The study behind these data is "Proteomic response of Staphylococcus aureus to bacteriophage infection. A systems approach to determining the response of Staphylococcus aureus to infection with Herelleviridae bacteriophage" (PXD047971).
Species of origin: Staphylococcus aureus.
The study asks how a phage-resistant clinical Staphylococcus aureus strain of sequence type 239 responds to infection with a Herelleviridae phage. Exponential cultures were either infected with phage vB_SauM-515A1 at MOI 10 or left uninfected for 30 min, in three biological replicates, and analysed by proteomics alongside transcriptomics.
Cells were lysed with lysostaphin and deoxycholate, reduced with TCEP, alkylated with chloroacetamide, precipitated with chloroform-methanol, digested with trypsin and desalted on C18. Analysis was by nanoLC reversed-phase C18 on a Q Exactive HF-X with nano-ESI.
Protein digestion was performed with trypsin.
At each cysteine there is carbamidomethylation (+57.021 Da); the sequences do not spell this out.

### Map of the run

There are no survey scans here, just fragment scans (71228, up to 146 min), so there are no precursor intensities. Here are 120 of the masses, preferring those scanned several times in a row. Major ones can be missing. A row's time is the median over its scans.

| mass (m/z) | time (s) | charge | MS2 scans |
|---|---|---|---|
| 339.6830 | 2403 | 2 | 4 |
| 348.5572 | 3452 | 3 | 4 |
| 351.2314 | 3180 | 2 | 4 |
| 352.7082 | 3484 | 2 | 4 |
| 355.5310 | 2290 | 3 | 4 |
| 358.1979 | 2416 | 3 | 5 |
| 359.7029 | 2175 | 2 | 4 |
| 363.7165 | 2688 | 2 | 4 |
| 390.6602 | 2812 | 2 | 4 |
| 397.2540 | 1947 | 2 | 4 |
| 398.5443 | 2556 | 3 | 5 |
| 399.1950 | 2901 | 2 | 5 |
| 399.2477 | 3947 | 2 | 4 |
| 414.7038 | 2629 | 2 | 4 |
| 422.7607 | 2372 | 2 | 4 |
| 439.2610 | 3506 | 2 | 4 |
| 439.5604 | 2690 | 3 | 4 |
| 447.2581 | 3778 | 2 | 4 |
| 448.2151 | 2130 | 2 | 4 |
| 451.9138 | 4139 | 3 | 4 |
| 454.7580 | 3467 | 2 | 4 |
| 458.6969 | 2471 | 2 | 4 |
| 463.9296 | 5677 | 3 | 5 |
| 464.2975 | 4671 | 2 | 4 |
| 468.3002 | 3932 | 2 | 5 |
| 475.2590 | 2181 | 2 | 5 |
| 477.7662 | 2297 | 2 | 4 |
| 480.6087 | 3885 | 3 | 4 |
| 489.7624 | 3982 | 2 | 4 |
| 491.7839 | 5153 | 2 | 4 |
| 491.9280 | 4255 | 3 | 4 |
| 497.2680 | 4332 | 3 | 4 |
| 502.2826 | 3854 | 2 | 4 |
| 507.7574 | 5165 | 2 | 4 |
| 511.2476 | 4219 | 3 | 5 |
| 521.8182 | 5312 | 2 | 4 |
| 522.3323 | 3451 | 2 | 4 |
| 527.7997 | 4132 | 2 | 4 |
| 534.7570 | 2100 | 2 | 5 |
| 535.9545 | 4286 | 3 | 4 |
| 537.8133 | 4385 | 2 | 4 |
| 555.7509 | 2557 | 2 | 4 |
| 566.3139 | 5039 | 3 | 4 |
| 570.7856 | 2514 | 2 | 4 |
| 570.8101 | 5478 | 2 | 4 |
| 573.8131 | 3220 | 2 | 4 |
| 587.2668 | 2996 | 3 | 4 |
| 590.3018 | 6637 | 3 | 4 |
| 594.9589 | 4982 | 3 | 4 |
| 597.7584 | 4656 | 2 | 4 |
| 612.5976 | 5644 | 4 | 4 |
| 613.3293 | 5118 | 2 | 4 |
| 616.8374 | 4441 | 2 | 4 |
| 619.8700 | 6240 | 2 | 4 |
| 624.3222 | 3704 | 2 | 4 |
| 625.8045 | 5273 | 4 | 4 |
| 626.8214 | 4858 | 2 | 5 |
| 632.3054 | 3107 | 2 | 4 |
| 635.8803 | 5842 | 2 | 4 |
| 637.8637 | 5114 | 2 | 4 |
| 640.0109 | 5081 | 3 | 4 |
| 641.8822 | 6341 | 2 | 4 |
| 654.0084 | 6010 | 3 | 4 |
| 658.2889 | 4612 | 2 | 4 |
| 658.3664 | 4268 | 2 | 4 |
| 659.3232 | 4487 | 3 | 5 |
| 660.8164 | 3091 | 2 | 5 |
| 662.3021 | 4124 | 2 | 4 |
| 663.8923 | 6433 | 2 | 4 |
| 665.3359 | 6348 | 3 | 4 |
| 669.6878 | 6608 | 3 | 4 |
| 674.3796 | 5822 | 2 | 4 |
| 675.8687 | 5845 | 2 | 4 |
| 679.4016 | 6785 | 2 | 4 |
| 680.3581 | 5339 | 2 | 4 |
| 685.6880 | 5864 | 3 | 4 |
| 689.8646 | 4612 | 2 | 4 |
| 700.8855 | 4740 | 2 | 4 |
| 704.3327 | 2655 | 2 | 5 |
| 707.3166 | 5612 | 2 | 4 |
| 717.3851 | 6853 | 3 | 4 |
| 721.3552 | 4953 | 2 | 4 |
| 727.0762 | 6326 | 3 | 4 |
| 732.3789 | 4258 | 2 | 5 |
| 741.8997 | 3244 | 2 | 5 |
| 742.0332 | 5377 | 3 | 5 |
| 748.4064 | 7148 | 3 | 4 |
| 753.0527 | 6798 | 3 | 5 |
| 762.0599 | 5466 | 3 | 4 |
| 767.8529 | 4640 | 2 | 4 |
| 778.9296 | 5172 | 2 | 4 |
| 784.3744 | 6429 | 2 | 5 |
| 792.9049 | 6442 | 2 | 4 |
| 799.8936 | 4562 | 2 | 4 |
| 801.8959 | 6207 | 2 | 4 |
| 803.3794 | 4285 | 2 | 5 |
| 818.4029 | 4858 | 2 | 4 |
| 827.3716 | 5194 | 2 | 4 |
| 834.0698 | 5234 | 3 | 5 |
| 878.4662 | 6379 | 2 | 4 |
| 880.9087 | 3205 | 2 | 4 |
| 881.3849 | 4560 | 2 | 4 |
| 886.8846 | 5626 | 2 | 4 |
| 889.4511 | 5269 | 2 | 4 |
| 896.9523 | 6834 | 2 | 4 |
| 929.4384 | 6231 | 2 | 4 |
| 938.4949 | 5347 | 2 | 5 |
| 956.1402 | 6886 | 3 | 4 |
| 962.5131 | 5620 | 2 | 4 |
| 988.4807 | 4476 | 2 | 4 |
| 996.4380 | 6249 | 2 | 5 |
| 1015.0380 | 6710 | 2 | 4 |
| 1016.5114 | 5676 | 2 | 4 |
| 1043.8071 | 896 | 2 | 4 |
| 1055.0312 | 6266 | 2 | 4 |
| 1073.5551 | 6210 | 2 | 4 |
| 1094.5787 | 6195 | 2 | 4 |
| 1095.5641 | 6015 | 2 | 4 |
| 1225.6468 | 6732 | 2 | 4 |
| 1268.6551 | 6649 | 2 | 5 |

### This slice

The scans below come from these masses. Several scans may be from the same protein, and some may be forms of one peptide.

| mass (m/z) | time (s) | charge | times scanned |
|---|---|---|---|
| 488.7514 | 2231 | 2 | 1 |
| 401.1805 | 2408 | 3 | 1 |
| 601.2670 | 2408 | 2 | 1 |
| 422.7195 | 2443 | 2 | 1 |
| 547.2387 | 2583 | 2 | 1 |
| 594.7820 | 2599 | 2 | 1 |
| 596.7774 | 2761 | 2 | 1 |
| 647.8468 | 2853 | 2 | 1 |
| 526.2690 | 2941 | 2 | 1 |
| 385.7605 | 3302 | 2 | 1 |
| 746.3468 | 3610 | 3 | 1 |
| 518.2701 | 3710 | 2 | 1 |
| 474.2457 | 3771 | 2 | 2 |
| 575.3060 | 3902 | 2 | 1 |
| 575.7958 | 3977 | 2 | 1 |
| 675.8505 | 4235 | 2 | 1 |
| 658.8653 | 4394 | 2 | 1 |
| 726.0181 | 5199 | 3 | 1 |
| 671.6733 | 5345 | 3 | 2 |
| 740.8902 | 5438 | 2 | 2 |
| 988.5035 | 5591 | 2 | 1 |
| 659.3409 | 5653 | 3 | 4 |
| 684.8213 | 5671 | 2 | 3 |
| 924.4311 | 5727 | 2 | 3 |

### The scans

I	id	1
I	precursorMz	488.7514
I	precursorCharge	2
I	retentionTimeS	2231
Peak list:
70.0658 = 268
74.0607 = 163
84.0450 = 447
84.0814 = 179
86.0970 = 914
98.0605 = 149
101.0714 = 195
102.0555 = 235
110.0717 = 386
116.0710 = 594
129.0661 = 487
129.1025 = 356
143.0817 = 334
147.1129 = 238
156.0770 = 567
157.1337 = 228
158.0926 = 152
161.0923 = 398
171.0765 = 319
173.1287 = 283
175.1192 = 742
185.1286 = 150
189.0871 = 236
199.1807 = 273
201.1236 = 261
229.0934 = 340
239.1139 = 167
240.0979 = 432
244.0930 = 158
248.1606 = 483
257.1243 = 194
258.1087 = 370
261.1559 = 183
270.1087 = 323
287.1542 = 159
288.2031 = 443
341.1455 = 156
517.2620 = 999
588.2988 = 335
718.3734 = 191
Proposed peptides: {"STSLAPGDTK": "99%"}
Matched peaks:
mz,ion
147.1129,y1
248.1606,y2
517.2620,y5
588.2988,y6
189.0871,b2
129.1025,y1-18
171.0765,b2-18
258.1087,b3-18
161.0923,a2
270.1087,int(PGD)
341.1455,int(APGD)
70.0658,immonium P
74.0607,immonium T
84.0814,immonium K-17
86.0970,immonium L/I

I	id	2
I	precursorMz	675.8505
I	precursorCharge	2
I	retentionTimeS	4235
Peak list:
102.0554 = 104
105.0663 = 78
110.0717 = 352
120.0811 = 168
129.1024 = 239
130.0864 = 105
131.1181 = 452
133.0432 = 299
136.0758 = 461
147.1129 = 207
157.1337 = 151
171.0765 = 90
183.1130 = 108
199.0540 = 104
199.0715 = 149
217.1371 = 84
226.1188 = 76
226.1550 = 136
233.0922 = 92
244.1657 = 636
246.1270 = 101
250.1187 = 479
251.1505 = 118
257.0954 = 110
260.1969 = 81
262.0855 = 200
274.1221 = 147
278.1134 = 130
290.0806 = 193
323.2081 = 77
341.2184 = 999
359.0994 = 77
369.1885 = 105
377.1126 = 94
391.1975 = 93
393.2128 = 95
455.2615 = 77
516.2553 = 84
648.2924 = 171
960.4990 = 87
Proposed peptides: {"NYLGLATNEDLK": "60%", "another sequence or form": "40%"}
Matched peaks:
mz,ion
147.1129,y1
260.1969,y2
960.4990,y9
278.1134,b2
391.1975,b3
129.1024,y1-18
130.0864,y1-17
250.1187,a2
102.0554,immonium E
136.0758,immonium Y

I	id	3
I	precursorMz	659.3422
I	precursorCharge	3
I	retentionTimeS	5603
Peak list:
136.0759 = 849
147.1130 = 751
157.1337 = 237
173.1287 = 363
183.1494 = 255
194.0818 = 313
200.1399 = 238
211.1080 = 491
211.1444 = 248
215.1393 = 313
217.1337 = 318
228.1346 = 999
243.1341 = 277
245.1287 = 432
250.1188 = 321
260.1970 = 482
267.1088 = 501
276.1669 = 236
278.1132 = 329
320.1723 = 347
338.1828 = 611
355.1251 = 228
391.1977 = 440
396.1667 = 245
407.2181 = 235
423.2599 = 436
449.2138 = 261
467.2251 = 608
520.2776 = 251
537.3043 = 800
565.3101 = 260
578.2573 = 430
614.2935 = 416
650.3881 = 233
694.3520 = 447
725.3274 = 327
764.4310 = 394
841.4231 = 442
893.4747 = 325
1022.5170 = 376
Proposed peptides: {"VQSLHEFLEENINYLK": "99%"}
Matched peaks:
mz,ion
147.1130,y1
260.1970,y2
423.2599,y3
537.3043,y4
650.3881,y5
764.4310,y6
893.4747,y7
1022.5170,y8
228.1346,b2
565.3101,b5
694.3520,b6
841.4231,b7
520.2776,y4-17
211.1080,b2-17
200.1399,a2
215.1393,int(LE-28)
243.1341,int(LE)
250.1188,int(NY-28)
267.1088,int(HE)
278.1132,int(NY)
320.1723,int(SLH-18)
338.1828,int(SLH)
391.1977,int(INY)
467.2251,int(SLHE)
136.0759,immonium Y

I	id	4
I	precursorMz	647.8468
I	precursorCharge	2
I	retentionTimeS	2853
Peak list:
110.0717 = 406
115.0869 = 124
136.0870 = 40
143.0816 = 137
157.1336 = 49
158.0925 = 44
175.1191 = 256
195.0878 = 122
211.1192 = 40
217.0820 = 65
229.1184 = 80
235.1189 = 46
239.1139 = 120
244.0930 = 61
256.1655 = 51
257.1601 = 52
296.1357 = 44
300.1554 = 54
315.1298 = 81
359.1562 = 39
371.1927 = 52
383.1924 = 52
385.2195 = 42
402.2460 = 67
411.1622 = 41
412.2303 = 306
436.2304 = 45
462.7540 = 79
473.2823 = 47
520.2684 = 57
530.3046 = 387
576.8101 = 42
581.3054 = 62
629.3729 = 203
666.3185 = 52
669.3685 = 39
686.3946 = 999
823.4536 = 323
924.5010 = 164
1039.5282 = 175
Proposed peptides: {"AAIDTHGVGAGAVR": "99%"}
Matched peaks:
mz,ion
175.1191,y1
402.2460,y4
473.2823,y5
530.3046,y6
629.3729,y7
686.3946,y8
823.4536,y9
412.2303,y9^2
924.5010,y10
462.7540,y10^2
1039.5282,y11
520.2684,y11^2
576.8101,y12^2
143.0816,b2
256.1655,b3
371.1927,b4
666.3185,b7
158.0925,y1-17
257.1601,y2-17
385.2195,y4-17
669.3685,y8-17
115.0869,a2
195.0878,int(HG)
211.1192,int(TH-28)
217.0820,int(DT)
229.1184,int(ID)
239.1139,int(TH)
296.1357,int(THG)
300.1554,int(AID)
411.1622,int(DTHG)
110.0717,immonium H

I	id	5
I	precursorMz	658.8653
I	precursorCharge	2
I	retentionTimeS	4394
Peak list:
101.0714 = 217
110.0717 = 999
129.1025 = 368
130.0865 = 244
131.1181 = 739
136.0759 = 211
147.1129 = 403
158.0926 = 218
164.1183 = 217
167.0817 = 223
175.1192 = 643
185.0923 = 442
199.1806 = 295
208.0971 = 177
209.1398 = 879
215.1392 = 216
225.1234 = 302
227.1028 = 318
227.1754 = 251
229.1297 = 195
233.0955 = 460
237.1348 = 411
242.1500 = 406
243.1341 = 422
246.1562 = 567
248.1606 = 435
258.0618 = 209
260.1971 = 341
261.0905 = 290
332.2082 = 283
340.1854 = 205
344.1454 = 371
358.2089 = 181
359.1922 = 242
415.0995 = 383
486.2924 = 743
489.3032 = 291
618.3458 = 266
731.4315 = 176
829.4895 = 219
Proposed peptides: {"LQDDLIELQTK isolated at M+1": "90%"}
Matched peaks:
mz,ion
147.1129,y1
248.1606,y2
489.3032,y4
618.3458,y5
731.4315,y6
242.1500,b2
129.1025,y1-18
130.0865,y1-17
358.2089,y3-18
359.1922,y3-17
225.1234,b2-17
344.1454,int(DDL)
101.0714,immonium Q

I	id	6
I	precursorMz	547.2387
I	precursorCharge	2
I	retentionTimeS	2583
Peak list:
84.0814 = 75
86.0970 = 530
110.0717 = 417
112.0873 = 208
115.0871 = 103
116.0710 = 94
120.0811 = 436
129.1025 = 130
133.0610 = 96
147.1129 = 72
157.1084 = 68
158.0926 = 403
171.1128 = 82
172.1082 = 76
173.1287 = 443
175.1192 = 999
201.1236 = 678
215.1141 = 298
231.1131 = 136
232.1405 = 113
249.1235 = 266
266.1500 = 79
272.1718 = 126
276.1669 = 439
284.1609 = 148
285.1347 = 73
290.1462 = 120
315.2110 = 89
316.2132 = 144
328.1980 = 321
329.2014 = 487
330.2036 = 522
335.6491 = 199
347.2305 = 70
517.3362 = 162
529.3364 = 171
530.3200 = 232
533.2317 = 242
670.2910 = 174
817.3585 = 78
Proposed peptides: {"EFFHNEDR": "99%"}
Matched peaks:
mz,ion
175.1192,y1
290.1462,y2
533.2317,y4
670.2910,y5
335.6491,y5^2
817.3585,y6
157.1084,y1-18
158.0926,y1-17
249.1235,a2
110.0717,immonium H
112.0873,immonium R-17
120.0811,immonium F

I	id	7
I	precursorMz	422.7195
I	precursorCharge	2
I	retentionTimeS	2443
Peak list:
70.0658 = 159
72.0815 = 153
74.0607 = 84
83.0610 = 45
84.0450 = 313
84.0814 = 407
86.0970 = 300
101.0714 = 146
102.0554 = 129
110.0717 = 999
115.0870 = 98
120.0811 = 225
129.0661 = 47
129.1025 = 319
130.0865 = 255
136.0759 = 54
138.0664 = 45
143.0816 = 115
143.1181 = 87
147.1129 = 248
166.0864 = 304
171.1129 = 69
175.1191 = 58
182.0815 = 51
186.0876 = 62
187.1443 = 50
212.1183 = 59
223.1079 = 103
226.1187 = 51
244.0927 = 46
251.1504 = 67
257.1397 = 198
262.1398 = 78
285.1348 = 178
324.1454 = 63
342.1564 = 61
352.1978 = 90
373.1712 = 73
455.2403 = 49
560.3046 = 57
Proposed peptides: {"HFGLQDK": "99%"}
Matched peaks:
mz,ion
147.1129,y1
262.1398,y2
560.3046,y5
285.1348,b2
342.1564,b3
455.2403,b4
129.1025,y1-18
130.0865,y1-17
373.1712,y3-17
324.1454,b3-18
257.1397,a2
143.1181,int(GL-28)
171.1129,int(GL)
244.0927,int(QD)
84.0450,immonium Q-17
84.0814,immonium K-17
86.0970,immonium L/I
101.0714,immonium Q
110.0717,immonium H
120.0811,immonium F

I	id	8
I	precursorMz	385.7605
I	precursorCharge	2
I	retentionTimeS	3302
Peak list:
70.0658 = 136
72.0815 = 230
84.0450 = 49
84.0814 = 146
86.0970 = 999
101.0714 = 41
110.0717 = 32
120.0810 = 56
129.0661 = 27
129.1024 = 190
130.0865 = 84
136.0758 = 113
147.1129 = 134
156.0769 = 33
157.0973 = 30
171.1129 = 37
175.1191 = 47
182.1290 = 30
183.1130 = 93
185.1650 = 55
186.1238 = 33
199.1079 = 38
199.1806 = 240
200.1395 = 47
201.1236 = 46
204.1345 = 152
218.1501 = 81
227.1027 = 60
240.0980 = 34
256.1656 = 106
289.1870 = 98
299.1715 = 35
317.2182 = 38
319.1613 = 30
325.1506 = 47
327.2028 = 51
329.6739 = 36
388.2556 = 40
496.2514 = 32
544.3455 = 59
Proposed peptides: {"LIGVVAAK": "99%"}
Matched peaks:
mz,ion
147.1129,y1
218.1501,y2
289.1870,y3
388.2556,y4
544.3455,y6
129.1024,y1-18
130.0865,y1-17
200.1395,y2-18
201.1236,y2-17
199.1806,a2
157.0973,int(GV)
171.1129,int(IG)
256.1656,int(GVV)
327.2028,int(GVVA)
72.0815,immonium V
84.0814,immonium K-17
86.0970,immonium L/I

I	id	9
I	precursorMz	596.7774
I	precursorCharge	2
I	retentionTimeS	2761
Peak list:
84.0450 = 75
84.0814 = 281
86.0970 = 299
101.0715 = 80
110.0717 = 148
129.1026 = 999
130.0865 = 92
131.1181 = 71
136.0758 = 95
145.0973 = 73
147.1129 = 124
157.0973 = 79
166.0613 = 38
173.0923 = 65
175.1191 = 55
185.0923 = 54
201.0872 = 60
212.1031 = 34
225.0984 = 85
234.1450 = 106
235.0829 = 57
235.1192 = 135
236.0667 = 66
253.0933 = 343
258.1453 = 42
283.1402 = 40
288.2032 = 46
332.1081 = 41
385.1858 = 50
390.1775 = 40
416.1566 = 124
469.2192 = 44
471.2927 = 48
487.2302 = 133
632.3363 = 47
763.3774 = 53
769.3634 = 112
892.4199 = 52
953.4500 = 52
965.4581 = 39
Proposed peptides: {"DHYLTDDVSK": "45%", "DHYITDDVSK": "45%"}
Leucine and isoleucine cannot be told apart here.
Matched peaks, assuming the first:
mz,ion
147.1129,y1
234.1450,y2
253.0933,b2
416.1566,b3
129.1026,y1-18
130.0865,y1-17
235.0829,b2-18
225.0984,a2
332.1081,int(TDD)
84.0814,immonium K-17
86.0970,immonium L/I
110.0717,immonium H
136.0758,immonium Y

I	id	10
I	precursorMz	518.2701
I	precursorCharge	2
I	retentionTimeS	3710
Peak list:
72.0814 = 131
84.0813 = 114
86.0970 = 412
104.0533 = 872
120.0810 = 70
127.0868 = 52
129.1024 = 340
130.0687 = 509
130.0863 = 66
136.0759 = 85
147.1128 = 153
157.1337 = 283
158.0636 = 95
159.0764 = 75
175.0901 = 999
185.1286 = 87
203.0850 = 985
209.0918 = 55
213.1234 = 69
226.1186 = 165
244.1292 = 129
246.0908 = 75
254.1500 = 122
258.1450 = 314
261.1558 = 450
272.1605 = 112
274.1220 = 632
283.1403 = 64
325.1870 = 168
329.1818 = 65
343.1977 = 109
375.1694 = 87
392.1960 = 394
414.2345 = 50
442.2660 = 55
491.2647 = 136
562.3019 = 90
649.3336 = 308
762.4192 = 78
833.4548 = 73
Proposed peptides: {"MAAISAVMNK": "99%"}
Matched peaks:
mz,ion
147.1128,y1
261.1558,y2
392.1960,y3
491.2647,y4
562.3019,y5
649.3336,y6
762.4192,y7
833.4548,y8
203.0850,b2
274.1220,b3
129.1024,y1-18
130.0863,y1-17
244.1292,y2-17
375.1694,y3-17
175.0901,a2
157.1337,int(AI-28)
159.0764,int(SA)
185.1286,int(AI)
246.0908,int(MN)
254.1500,int(AIS-18)
258.1450,int(SAV)
272.1605,int(AIS)
343.1977,int(AAIS)
72.0814,immonium V
84.0813,immonium K-17
86.0970,immonium L/I
104.0533,immonium M

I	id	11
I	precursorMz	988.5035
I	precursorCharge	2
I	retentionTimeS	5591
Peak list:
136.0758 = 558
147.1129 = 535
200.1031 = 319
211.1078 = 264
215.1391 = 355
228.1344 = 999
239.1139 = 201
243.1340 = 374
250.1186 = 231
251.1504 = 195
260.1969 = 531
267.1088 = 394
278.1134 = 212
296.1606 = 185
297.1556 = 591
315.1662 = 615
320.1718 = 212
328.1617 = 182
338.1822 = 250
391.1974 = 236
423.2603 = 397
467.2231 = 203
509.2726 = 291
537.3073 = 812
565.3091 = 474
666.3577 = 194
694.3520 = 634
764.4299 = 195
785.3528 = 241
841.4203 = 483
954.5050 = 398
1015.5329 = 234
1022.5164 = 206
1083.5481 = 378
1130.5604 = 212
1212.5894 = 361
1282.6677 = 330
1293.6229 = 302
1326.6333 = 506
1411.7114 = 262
The same neutral mass as scan 3, at another charge and at about the same time. Shared peaks include that scan's b6, b7, y1, y2, y3, y4, y6 and y8.
Proposed peptides: {"VQSLHEFLEENINYLK": "90%"}
Matched peaks:
mz,ion
147.1129,y1
260.1969,y2
423.2603,y3
537.3073,y4
764.4299,y6
1022.5164,y8
1282.6677,y10
1411.7114,y11
228.1344,b2
315.1662,b3
565.3091,b5
694.3520,b6
841.4203,b7
954.5050,b8
1083.5481,b9
1212.5894,b10
1326.6333,b11
211.1078,b2-17
297.1556,b3-18
666.3577,a6
215.1391,int(LE-28)
239.1139,int(HE-28)
243.1340,int(LE)
250.1186,int(NY-28)
251.1504,int(LH)
267.1088,int(HE)
278.1134,int(NY)
320.1718,int(SLH-18)
338.1822,int(SLH)
391.1974,int(INY)
467.2231,int(SLHE)
136.0758,immonium Y

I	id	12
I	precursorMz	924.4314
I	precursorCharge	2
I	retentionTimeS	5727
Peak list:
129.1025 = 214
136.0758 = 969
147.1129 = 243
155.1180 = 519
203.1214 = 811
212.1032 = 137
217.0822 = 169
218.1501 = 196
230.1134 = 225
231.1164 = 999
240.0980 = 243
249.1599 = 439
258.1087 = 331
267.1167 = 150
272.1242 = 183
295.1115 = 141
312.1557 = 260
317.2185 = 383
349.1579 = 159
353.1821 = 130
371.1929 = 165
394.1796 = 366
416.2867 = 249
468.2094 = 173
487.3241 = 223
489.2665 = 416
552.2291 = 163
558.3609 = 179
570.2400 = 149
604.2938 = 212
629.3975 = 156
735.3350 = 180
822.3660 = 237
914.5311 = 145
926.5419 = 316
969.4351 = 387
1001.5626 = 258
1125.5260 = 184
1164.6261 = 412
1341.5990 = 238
Proposed peptides: {"VMYITDGVFSMDGDVAK": "99%"}
Matched peaks:
mz,ion
147.1129,y1
218.1501,y2
317.2185,y3
489.2665,y5
604.2938,y6
735.3350,y7
822.3660,y8
969.4351,y9
1125.5260,y11
1341.5990,y13
231.1164,b2
394.1796,b3
129.1025,y1-18
203.1214,a2
217.0822,int(TD)
267.1167,int(MY-28)
272.1242,int(DGV)
295.1115,int(MY)
136.0758,immonium Y

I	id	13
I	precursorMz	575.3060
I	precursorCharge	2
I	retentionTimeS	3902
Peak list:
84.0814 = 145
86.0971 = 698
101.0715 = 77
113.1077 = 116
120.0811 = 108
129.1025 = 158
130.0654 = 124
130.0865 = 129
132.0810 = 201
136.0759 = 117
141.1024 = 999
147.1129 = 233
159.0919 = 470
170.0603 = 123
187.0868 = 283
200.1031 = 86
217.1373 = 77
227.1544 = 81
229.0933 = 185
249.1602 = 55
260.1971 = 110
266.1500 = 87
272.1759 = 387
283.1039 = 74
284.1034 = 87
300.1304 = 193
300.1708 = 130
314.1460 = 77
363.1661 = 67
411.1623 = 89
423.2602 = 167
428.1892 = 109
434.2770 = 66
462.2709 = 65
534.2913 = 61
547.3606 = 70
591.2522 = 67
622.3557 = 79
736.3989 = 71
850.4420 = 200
Proposed peptides: {"LWNNAQYLK": "98%"}
Matched peaks:
mz,ion
147.1129,y1
260.1971,y2
423.2602,y3
622.3557,y5
736.3989,y6
850.4420,y7
300.1708,b2
129.1025,y1-18
130.0865,y1-17
534.2913,y4-17
272.1759,a2
200.1031,int(AQ)
229.0933,int(NN)
300.1304,int(NNA)
314.1460,int(NAQ)
363.1661,int(AQY)
428.1892,int(NNAQ)
84.0814,immonium K-17
86.0971,immonium L/I
101.0715,immonium Q
136.0759,immonium Y
159.0919,immonium W

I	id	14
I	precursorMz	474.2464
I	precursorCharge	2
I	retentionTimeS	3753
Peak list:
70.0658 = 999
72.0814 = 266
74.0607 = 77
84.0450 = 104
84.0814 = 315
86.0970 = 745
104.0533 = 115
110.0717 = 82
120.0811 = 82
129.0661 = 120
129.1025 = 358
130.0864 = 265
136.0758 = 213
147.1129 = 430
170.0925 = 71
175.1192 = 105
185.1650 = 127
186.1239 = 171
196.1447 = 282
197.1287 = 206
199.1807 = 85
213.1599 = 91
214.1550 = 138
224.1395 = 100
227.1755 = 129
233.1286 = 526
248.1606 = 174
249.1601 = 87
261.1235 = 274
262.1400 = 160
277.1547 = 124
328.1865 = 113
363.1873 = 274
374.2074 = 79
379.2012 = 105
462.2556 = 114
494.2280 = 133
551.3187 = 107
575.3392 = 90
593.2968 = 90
Proposed peptides: {"NVPIDFDK": "25%", "another sequence or form": "75%"}
Matched peaks:
mz,ion
147.1129,y1
262.1400,y2
129.1025,y1-18
130.0864,y1-17
186.1239,a2
70.0658,immonium P
72.0814,immonium V
84.0814,immonium K-17
86.0970,immonium L/I
120.0811,immonium F

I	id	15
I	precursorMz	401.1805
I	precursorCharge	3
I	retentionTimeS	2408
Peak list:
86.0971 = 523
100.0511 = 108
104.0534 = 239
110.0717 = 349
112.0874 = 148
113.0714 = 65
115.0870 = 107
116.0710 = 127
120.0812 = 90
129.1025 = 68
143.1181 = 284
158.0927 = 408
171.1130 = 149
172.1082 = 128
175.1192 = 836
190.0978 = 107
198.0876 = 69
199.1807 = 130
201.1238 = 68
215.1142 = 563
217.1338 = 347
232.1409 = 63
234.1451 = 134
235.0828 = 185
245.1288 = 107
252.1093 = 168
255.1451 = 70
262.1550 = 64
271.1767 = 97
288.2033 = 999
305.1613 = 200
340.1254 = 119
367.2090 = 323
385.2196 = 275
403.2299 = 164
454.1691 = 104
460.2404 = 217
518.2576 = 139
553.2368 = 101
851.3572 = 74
Proposed peptides: {"VNHSDMDDLR": "99%"}
Matched peaks:
mz,ion
175.1192,y1
288.2033,y2
403.2299,y3
518.2576,y4
851.3572,y7
553.2368,b5
158.0927,y1-17
271.1767,y2-17
385.2196,y3-18
252.1093,int(NH)
340.1254,int(HSD)
454.1691,int(NHSD)
86.0971,immonium L/I
104.0534,immonium M
110.0717,immonium H
112.0874,immonium R-17

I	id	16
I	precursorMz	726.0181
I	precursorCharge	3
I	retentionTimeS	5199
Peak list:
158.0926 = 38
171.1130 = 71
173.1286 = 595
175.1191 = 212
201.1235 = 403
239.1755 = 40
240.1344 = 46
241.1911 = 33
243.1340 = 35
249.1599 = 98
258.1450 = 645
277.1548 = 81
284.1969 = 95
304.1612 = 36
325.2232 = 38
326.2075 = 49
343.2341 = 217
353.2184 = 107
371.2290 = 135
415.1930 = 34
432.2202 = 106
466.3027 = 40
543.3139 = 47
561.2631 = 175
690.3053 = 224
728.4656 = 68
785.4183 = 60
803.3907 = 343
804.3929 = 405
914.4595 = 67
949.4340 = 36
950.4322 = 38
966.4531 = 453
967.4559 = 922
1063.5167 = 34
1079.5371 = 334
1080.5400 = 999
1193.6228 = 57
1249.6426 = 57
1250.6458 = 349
Proposed peptides: {"ENGLYNEIDTIEGANGPEIK": "60%", "another sequence or form": "40%"}
Matched peaks:
mz,ion
543.3139,y5
785.4183,y8
914.4595,y9
371.2290,y3-18

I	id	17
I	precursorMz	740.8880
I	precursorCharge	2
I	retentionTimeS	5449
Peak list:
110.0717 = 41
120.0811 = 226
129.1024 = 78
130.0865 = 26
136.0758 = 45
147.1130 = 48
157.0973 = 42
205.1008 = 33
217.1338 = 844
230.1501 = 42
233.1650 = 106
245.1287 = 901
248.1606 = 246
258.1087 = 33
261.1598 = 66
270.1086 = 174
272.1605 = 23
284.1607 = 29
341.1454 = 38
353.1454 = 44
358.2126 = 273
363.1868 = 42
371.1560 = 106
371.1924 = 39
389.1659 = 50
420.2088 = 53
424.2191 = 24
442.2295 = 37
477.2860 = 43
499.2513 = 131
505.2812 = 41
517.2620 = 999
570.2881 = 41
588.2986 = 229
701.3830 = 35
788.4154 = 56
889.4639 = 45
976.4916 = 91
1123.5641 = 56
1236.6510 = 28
Against scan 1, the neutral mass is about 504.27 Da heavier. Shared peaks include that scan's y1, y2, y5 and y6.
Proposed peptides: {"PFLFSTSLAPGDTK": "99%"}
Matched peaks:
mz,ion
147.1130,y1
248.1606,y2
363.1868,y3
420.2088,y4
517.2620,y5
588.2986,y6
701.3830,y7
788.4154,y8
889.4639,y9
976.4916,y10
1123.5641,y11
1236.6510,y12
245.1287,b2
358.2126,b3
505.2812,b4
129.1024,y1-18
130.0865,y1-17
230.1501,y2-18
499.2513,y5-18
570.2881,y6-18
217.1338,a2
477.2860,a4
233.1650,int(FL-28)
261.1598,int(FL)
270.1086,int(PGD)
272.1605,int(SLA)
341.1454,int(APGD)
371.1560,int(PGDT)
120.0811,immonium F

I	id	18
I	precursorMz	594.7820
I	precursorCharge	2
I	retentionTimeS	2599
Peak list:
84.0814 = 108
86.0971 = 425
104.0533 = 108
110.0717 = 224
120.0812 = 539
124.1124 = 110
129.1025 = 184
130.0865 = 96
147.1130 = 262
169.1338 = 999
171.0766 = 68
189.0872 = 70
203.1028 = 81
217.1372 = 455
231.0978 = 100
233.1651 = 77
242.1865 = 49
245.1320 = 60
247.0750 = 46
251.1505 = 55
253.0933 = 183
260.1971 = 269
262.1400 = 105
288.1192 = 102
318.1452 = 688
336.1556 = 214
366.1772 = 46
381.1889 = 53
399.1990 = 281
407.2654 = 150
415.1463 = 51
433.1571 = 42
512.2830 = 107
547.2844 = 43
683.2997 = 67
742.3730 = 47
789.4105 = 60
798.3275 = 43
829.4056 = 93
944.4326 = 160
Proposed peptides: {"LMDSTELHDK": "99%"}
Matched peaks:
mz,ion
147.1130,y1
262.1400,y2
399.1990,y3
512.2830,y4
742.3730,y6
829.4056,y7
944.4326,y8
245.1320,b2
129.1025,y1-18
130.0865,y1-17
381.1889,y3-18
217.1372,a2
366.1772,int(LHD)
433.1571,int(DSTE)
84.0814,immonium K-17
86.0971,immonium L/I
104.0533,immonium M
110.0717,immonium H

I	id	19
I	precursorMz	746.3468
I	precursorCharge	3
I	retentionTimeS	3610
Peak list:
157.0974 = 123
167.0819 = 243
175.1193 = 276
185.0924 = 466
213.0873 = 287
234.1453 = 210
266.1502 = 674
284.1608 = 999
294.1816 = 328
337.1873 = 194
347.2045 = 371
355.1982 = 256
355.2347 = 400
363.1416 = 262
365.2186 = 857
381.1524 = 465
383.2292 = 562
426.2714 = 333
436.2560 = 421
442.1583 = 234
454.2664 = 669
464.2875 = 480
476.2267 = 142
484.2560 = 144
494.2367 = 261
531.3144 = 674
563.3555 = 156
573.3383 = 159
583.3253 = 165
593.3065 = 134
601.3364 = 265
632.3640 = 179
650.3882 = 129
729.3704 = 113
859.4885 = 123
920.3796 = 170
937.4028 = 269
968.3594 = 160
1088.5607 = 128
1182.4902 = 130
Proposed peptides: {"ENHIVDDNPDNDINTPSLSK": "90%"}
Matched peaks:
mz,ion
234.1453,y2
531.3144,y5
632.3640,y6
859.4885,y8
1088.5607,y10
381.1524,b3
494.2367,b4
593.3065,b5
937.4028,b8
363.1416,b3-18
476.2267,b4-18
920.3796,b8-17
442.1583,int(DDNP)

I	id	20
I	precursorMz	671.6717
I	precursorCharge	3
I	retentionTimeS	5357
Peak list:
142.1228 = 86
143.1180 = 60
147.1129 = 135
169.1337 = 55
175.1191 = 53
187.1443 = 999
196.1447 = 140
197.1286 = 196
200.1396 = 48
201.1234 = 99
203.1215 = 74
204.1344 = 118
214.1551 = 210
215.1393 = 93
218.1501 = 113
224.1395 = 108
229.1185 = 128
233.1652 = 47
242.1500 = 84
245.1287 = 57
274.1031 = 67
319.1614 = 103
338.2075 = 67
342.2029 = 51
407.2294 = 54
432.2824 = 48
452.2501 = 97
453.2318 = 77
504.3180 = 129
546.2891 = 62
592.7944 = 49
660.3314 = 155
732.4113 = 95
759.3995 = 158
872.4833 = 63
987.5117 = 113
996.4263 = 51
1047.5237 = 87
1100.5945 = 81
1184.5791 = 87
Proposed peptides: {"TIN[+0.9840]GTLDLHDELEETLAK": "80%", "another sequence or form": "20%"}
Matched peaks:
mz,ion
147.1129,y1
218.1501,y2
432.2824,y4
1047.5237,y9
1184.5791,y10
592.7944,y10^2
215.1393,b2
200.1396,y2-18
201.1234,y2-17
197.1286,b2-18
187.1443,a2
229.1185,int(IN[+0.9840])
274.1031,int(N[+0.9840]GT)
342.2029,int(LDL)

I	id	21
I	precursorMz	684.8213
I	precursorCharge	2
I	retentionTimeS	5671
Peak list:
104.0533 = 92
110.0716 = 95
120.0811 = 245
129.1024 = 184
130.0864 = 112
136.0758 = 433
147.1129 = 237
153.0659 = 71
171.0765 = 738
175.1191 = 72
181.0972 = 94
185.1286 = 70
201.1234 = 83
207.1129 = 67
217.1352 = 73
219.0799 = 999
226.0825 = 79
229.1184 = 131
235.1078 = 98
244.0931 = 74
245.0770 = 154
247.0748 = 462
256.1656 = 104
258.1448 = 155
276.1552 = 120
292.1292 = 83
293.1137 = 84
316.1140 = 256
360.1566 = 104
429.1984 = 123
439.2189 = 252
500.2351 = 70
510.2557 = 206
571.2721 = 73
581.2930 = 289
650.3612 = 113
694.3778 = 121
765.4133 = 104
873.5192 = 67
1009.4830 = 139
Proposed peptides: {"DMLDEAIAAYEK": "99%"}
Matched peaks:
mz,ion
147.1129,y1
276.1552,y2
439.2189,y3
510.2557,y4
581.2930,y5
694.3778,y6
765.4133,y7
1009.4830,y9
247.0748,b2
360.1566,b3
129.1024,y1-18
130.0864,y1-17
258.1448,y2-18
219.0799,a2
185.1286,int(AI)
201.1234,int(LD-28)
207.1129,int(AY-28)
229.1184,int(LD)
235.1078,int(AY)
245.0770,int(DE)
256.1656,int(AIA)
293.1137,int(YE)
316.1140,int(DEA)
429.1984,int(LDEA)
104.0533,immonium M
136.0758,immonium Y

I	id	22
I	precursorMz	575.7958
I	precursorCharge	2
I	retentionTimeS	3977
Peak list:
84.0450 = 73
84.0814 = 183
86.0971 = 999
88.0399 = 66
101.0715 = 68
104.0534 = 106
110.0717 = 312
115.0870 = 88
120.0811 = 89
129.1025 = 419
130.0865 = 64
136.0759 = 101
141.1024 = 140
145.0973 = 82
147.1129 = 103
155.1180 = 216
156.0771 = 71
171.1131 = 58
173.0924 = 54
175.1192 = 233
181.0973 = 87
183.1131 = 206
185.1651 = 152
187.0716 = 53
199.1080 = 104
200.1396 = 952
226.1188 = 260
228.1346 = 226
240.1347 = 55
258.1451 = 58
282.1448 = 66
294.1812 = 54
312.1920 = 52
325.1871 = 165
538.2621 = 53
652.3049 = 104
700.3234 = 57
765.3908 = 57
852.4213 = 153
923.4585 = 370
Proposed peptides: {"NIASLNSFER": "99%"}
Matched peaks:
mz,ion
175.1192,y1
538.2621,y4
652.3049,y5
765.3908,y6
852.4213,y7
923.4585,y8
228.1346,b2
282.1448,b3-17
200.1396,a2
84.0450,immonium E-18
86.0971,immonium L/I
120.0811,immonium F

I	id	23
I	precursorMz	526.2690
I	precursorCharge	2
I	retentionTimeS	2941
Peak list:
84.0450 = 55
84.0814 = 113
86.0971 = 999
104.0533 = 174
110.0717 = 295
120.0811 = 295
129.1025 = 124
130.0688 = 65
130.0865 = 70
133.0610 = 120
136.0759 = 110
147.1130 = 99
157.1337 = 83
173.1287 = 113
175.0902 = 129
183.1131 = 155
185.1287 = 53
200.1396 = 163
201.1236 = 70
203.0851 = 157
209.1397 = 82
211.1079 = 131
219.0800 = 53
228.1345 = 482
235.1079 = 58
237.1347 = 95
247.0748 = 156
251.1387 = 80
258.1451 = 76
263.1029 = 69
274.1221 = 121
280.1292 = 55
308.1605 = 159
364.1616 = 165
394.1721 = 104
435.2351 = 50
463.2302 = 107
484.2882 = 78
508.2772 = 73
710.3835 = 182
Compared with scan 10, the neutral mass is about 16.00 Da heavier. Recurring here: that scan's b2, b3 and y1.
Proposed peptides: {"MAAISAVM[+15.9949]NK": "90%"}
Matched peaks:
mz,ion
147.1130,y1
203.0851,b2
274.1221,b3
129.1025,y1-18
130.0865,y1-17
175.0902,a2
258.1451,int(SAV)
84.0814,immonium K-17
86.0971,immonium L/I
104.0533,immonium M

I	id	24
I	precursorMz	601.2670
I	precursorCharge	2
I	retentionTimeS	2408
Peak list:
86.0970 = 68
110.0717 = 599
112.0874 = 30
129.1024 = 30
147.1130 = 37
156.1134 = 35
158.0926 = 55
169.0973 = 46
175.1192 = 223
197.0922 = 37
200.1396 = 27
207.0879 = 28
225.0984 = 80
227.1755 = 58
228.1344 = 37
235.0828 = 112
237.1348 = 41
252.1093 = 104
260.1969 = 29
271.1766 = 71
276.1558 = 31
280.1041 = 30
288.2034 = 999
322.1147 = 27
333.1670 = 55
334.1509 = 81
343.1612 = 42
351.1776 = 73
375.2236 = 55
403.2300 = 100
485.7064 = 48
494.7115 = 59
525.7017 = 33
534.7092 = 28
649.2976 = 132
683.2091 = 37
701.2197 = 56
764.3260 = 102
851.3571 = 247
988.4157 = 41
Same neutral mass as scan 15, at another charge and at about the same time. The peaks in common include that scan's y1, y2, y3 and y7.
Proposed peptides: {"VNHSDMDDLR": "99%"}
Matched peaks:
mz,ion
175.1192,y1
288.2034,y2
403.2300,y3
649.2976,y5
764.3260,y6
851.3571,y7
988.4157,y8
494.7115,y8^2
351.1776,b3
158.0926,y1-17
271.1766,y2-17
485.7064,y8-18^2
197.0922,b2-17
333.1670,b3-18
334.1509,b3-17
207.0879,int(HS-18)
225.0984,int(HS)
252.1093,int(NH)
86.0970,immonium L/I
110.0717,immonium H
112.0874,immonium R-17

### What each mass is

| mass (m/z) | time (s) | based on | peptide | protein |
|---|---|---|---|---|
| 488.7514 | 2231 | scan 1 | STSLAPGDTK | SAV0550 |
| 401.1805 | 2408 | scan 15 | VNHSDMDDLR | SAV0550 |
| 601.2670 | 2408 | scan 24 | VNHSDMDDLR | SAV0550 |
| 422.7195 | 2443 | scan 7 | HFGLQDK | SAV0550 |
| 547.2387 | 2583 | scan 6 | EFFHNEDR | SAV1023 |
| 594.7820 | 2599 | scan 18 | LMDSTELHDK | SAV0550 |
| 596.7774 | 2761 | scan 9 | DHYLTDDVSK (I or L uncertain) | SAV1023 |
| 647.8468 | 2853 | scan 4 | AAIDTHGVGAGAVR | SAV0550 |
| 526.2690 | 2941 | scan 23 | MAAISAVM[+15.9949]NK | SAV0550 |
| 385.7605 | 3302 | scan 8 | LIGVVAAK | SAV1023 |
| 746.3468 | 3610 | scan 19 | ENHIVDDNPDNDINTPSLSK | a variant or close relative of SAV1023 |
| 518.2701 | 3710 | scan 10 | MAAISAVMNK | SAV0550 |
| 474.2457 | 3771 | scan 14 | NVPIDFDK (only a guess) | SAV1023, if the peptide is right |
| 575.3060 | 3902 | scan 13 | LWNNAQYLK | a variant or close relative of SAV0550 |
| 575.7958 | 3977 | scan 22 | NIASLNSFER | SAV1023 |
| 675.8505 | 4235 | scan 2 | NYLGLATNEDLK (uncertain) | SAV0550, if the peptide is right |
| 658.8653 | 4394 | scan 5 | LQDDLIELQTK isolated at M+1 | - |
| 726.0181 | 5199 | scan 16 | ENGLYNEIDTIEGANGPEIK (uncertain) | SAV0550, if the peptide is right |
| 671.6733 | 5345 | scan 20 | TIN[+0.9840]GTLDLHDELEETLAK (uncertain) | SAV0550, if the peptide is right |
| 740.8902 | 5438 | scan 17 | PFLFSTSLAPGDTK | SAV0550 |
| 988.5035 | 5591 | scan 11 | VQSLHEFLEENINYLK | SAV0550 |
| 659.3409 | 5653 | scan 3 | VQSLHEFLEENINYLK | SAV0550 |
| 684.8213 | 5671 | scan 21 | DMLDEAIAAYEK | SAV0550 |
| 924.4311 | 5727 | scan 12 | VMYITDGVFSMDGDVAK | SAV0550 |

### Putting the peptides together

- Scans 1, 3, 4, 7, 10, 11, 12, 13, 15, 17, 18, 21, 23 and 24: 11 peptides of Putative pyridoxal phosphate-dependent acyltransferase (SAV0550, P60121) or of its close relatives. Scans 2, 16 and 20 may belong here too.
- Scans 6, 8, 9, 19 and 22: 5 peptides of Serine protease HtrA-like (SAV1023, Q99V70) or of its close relatives. Scan 14 may belong here too.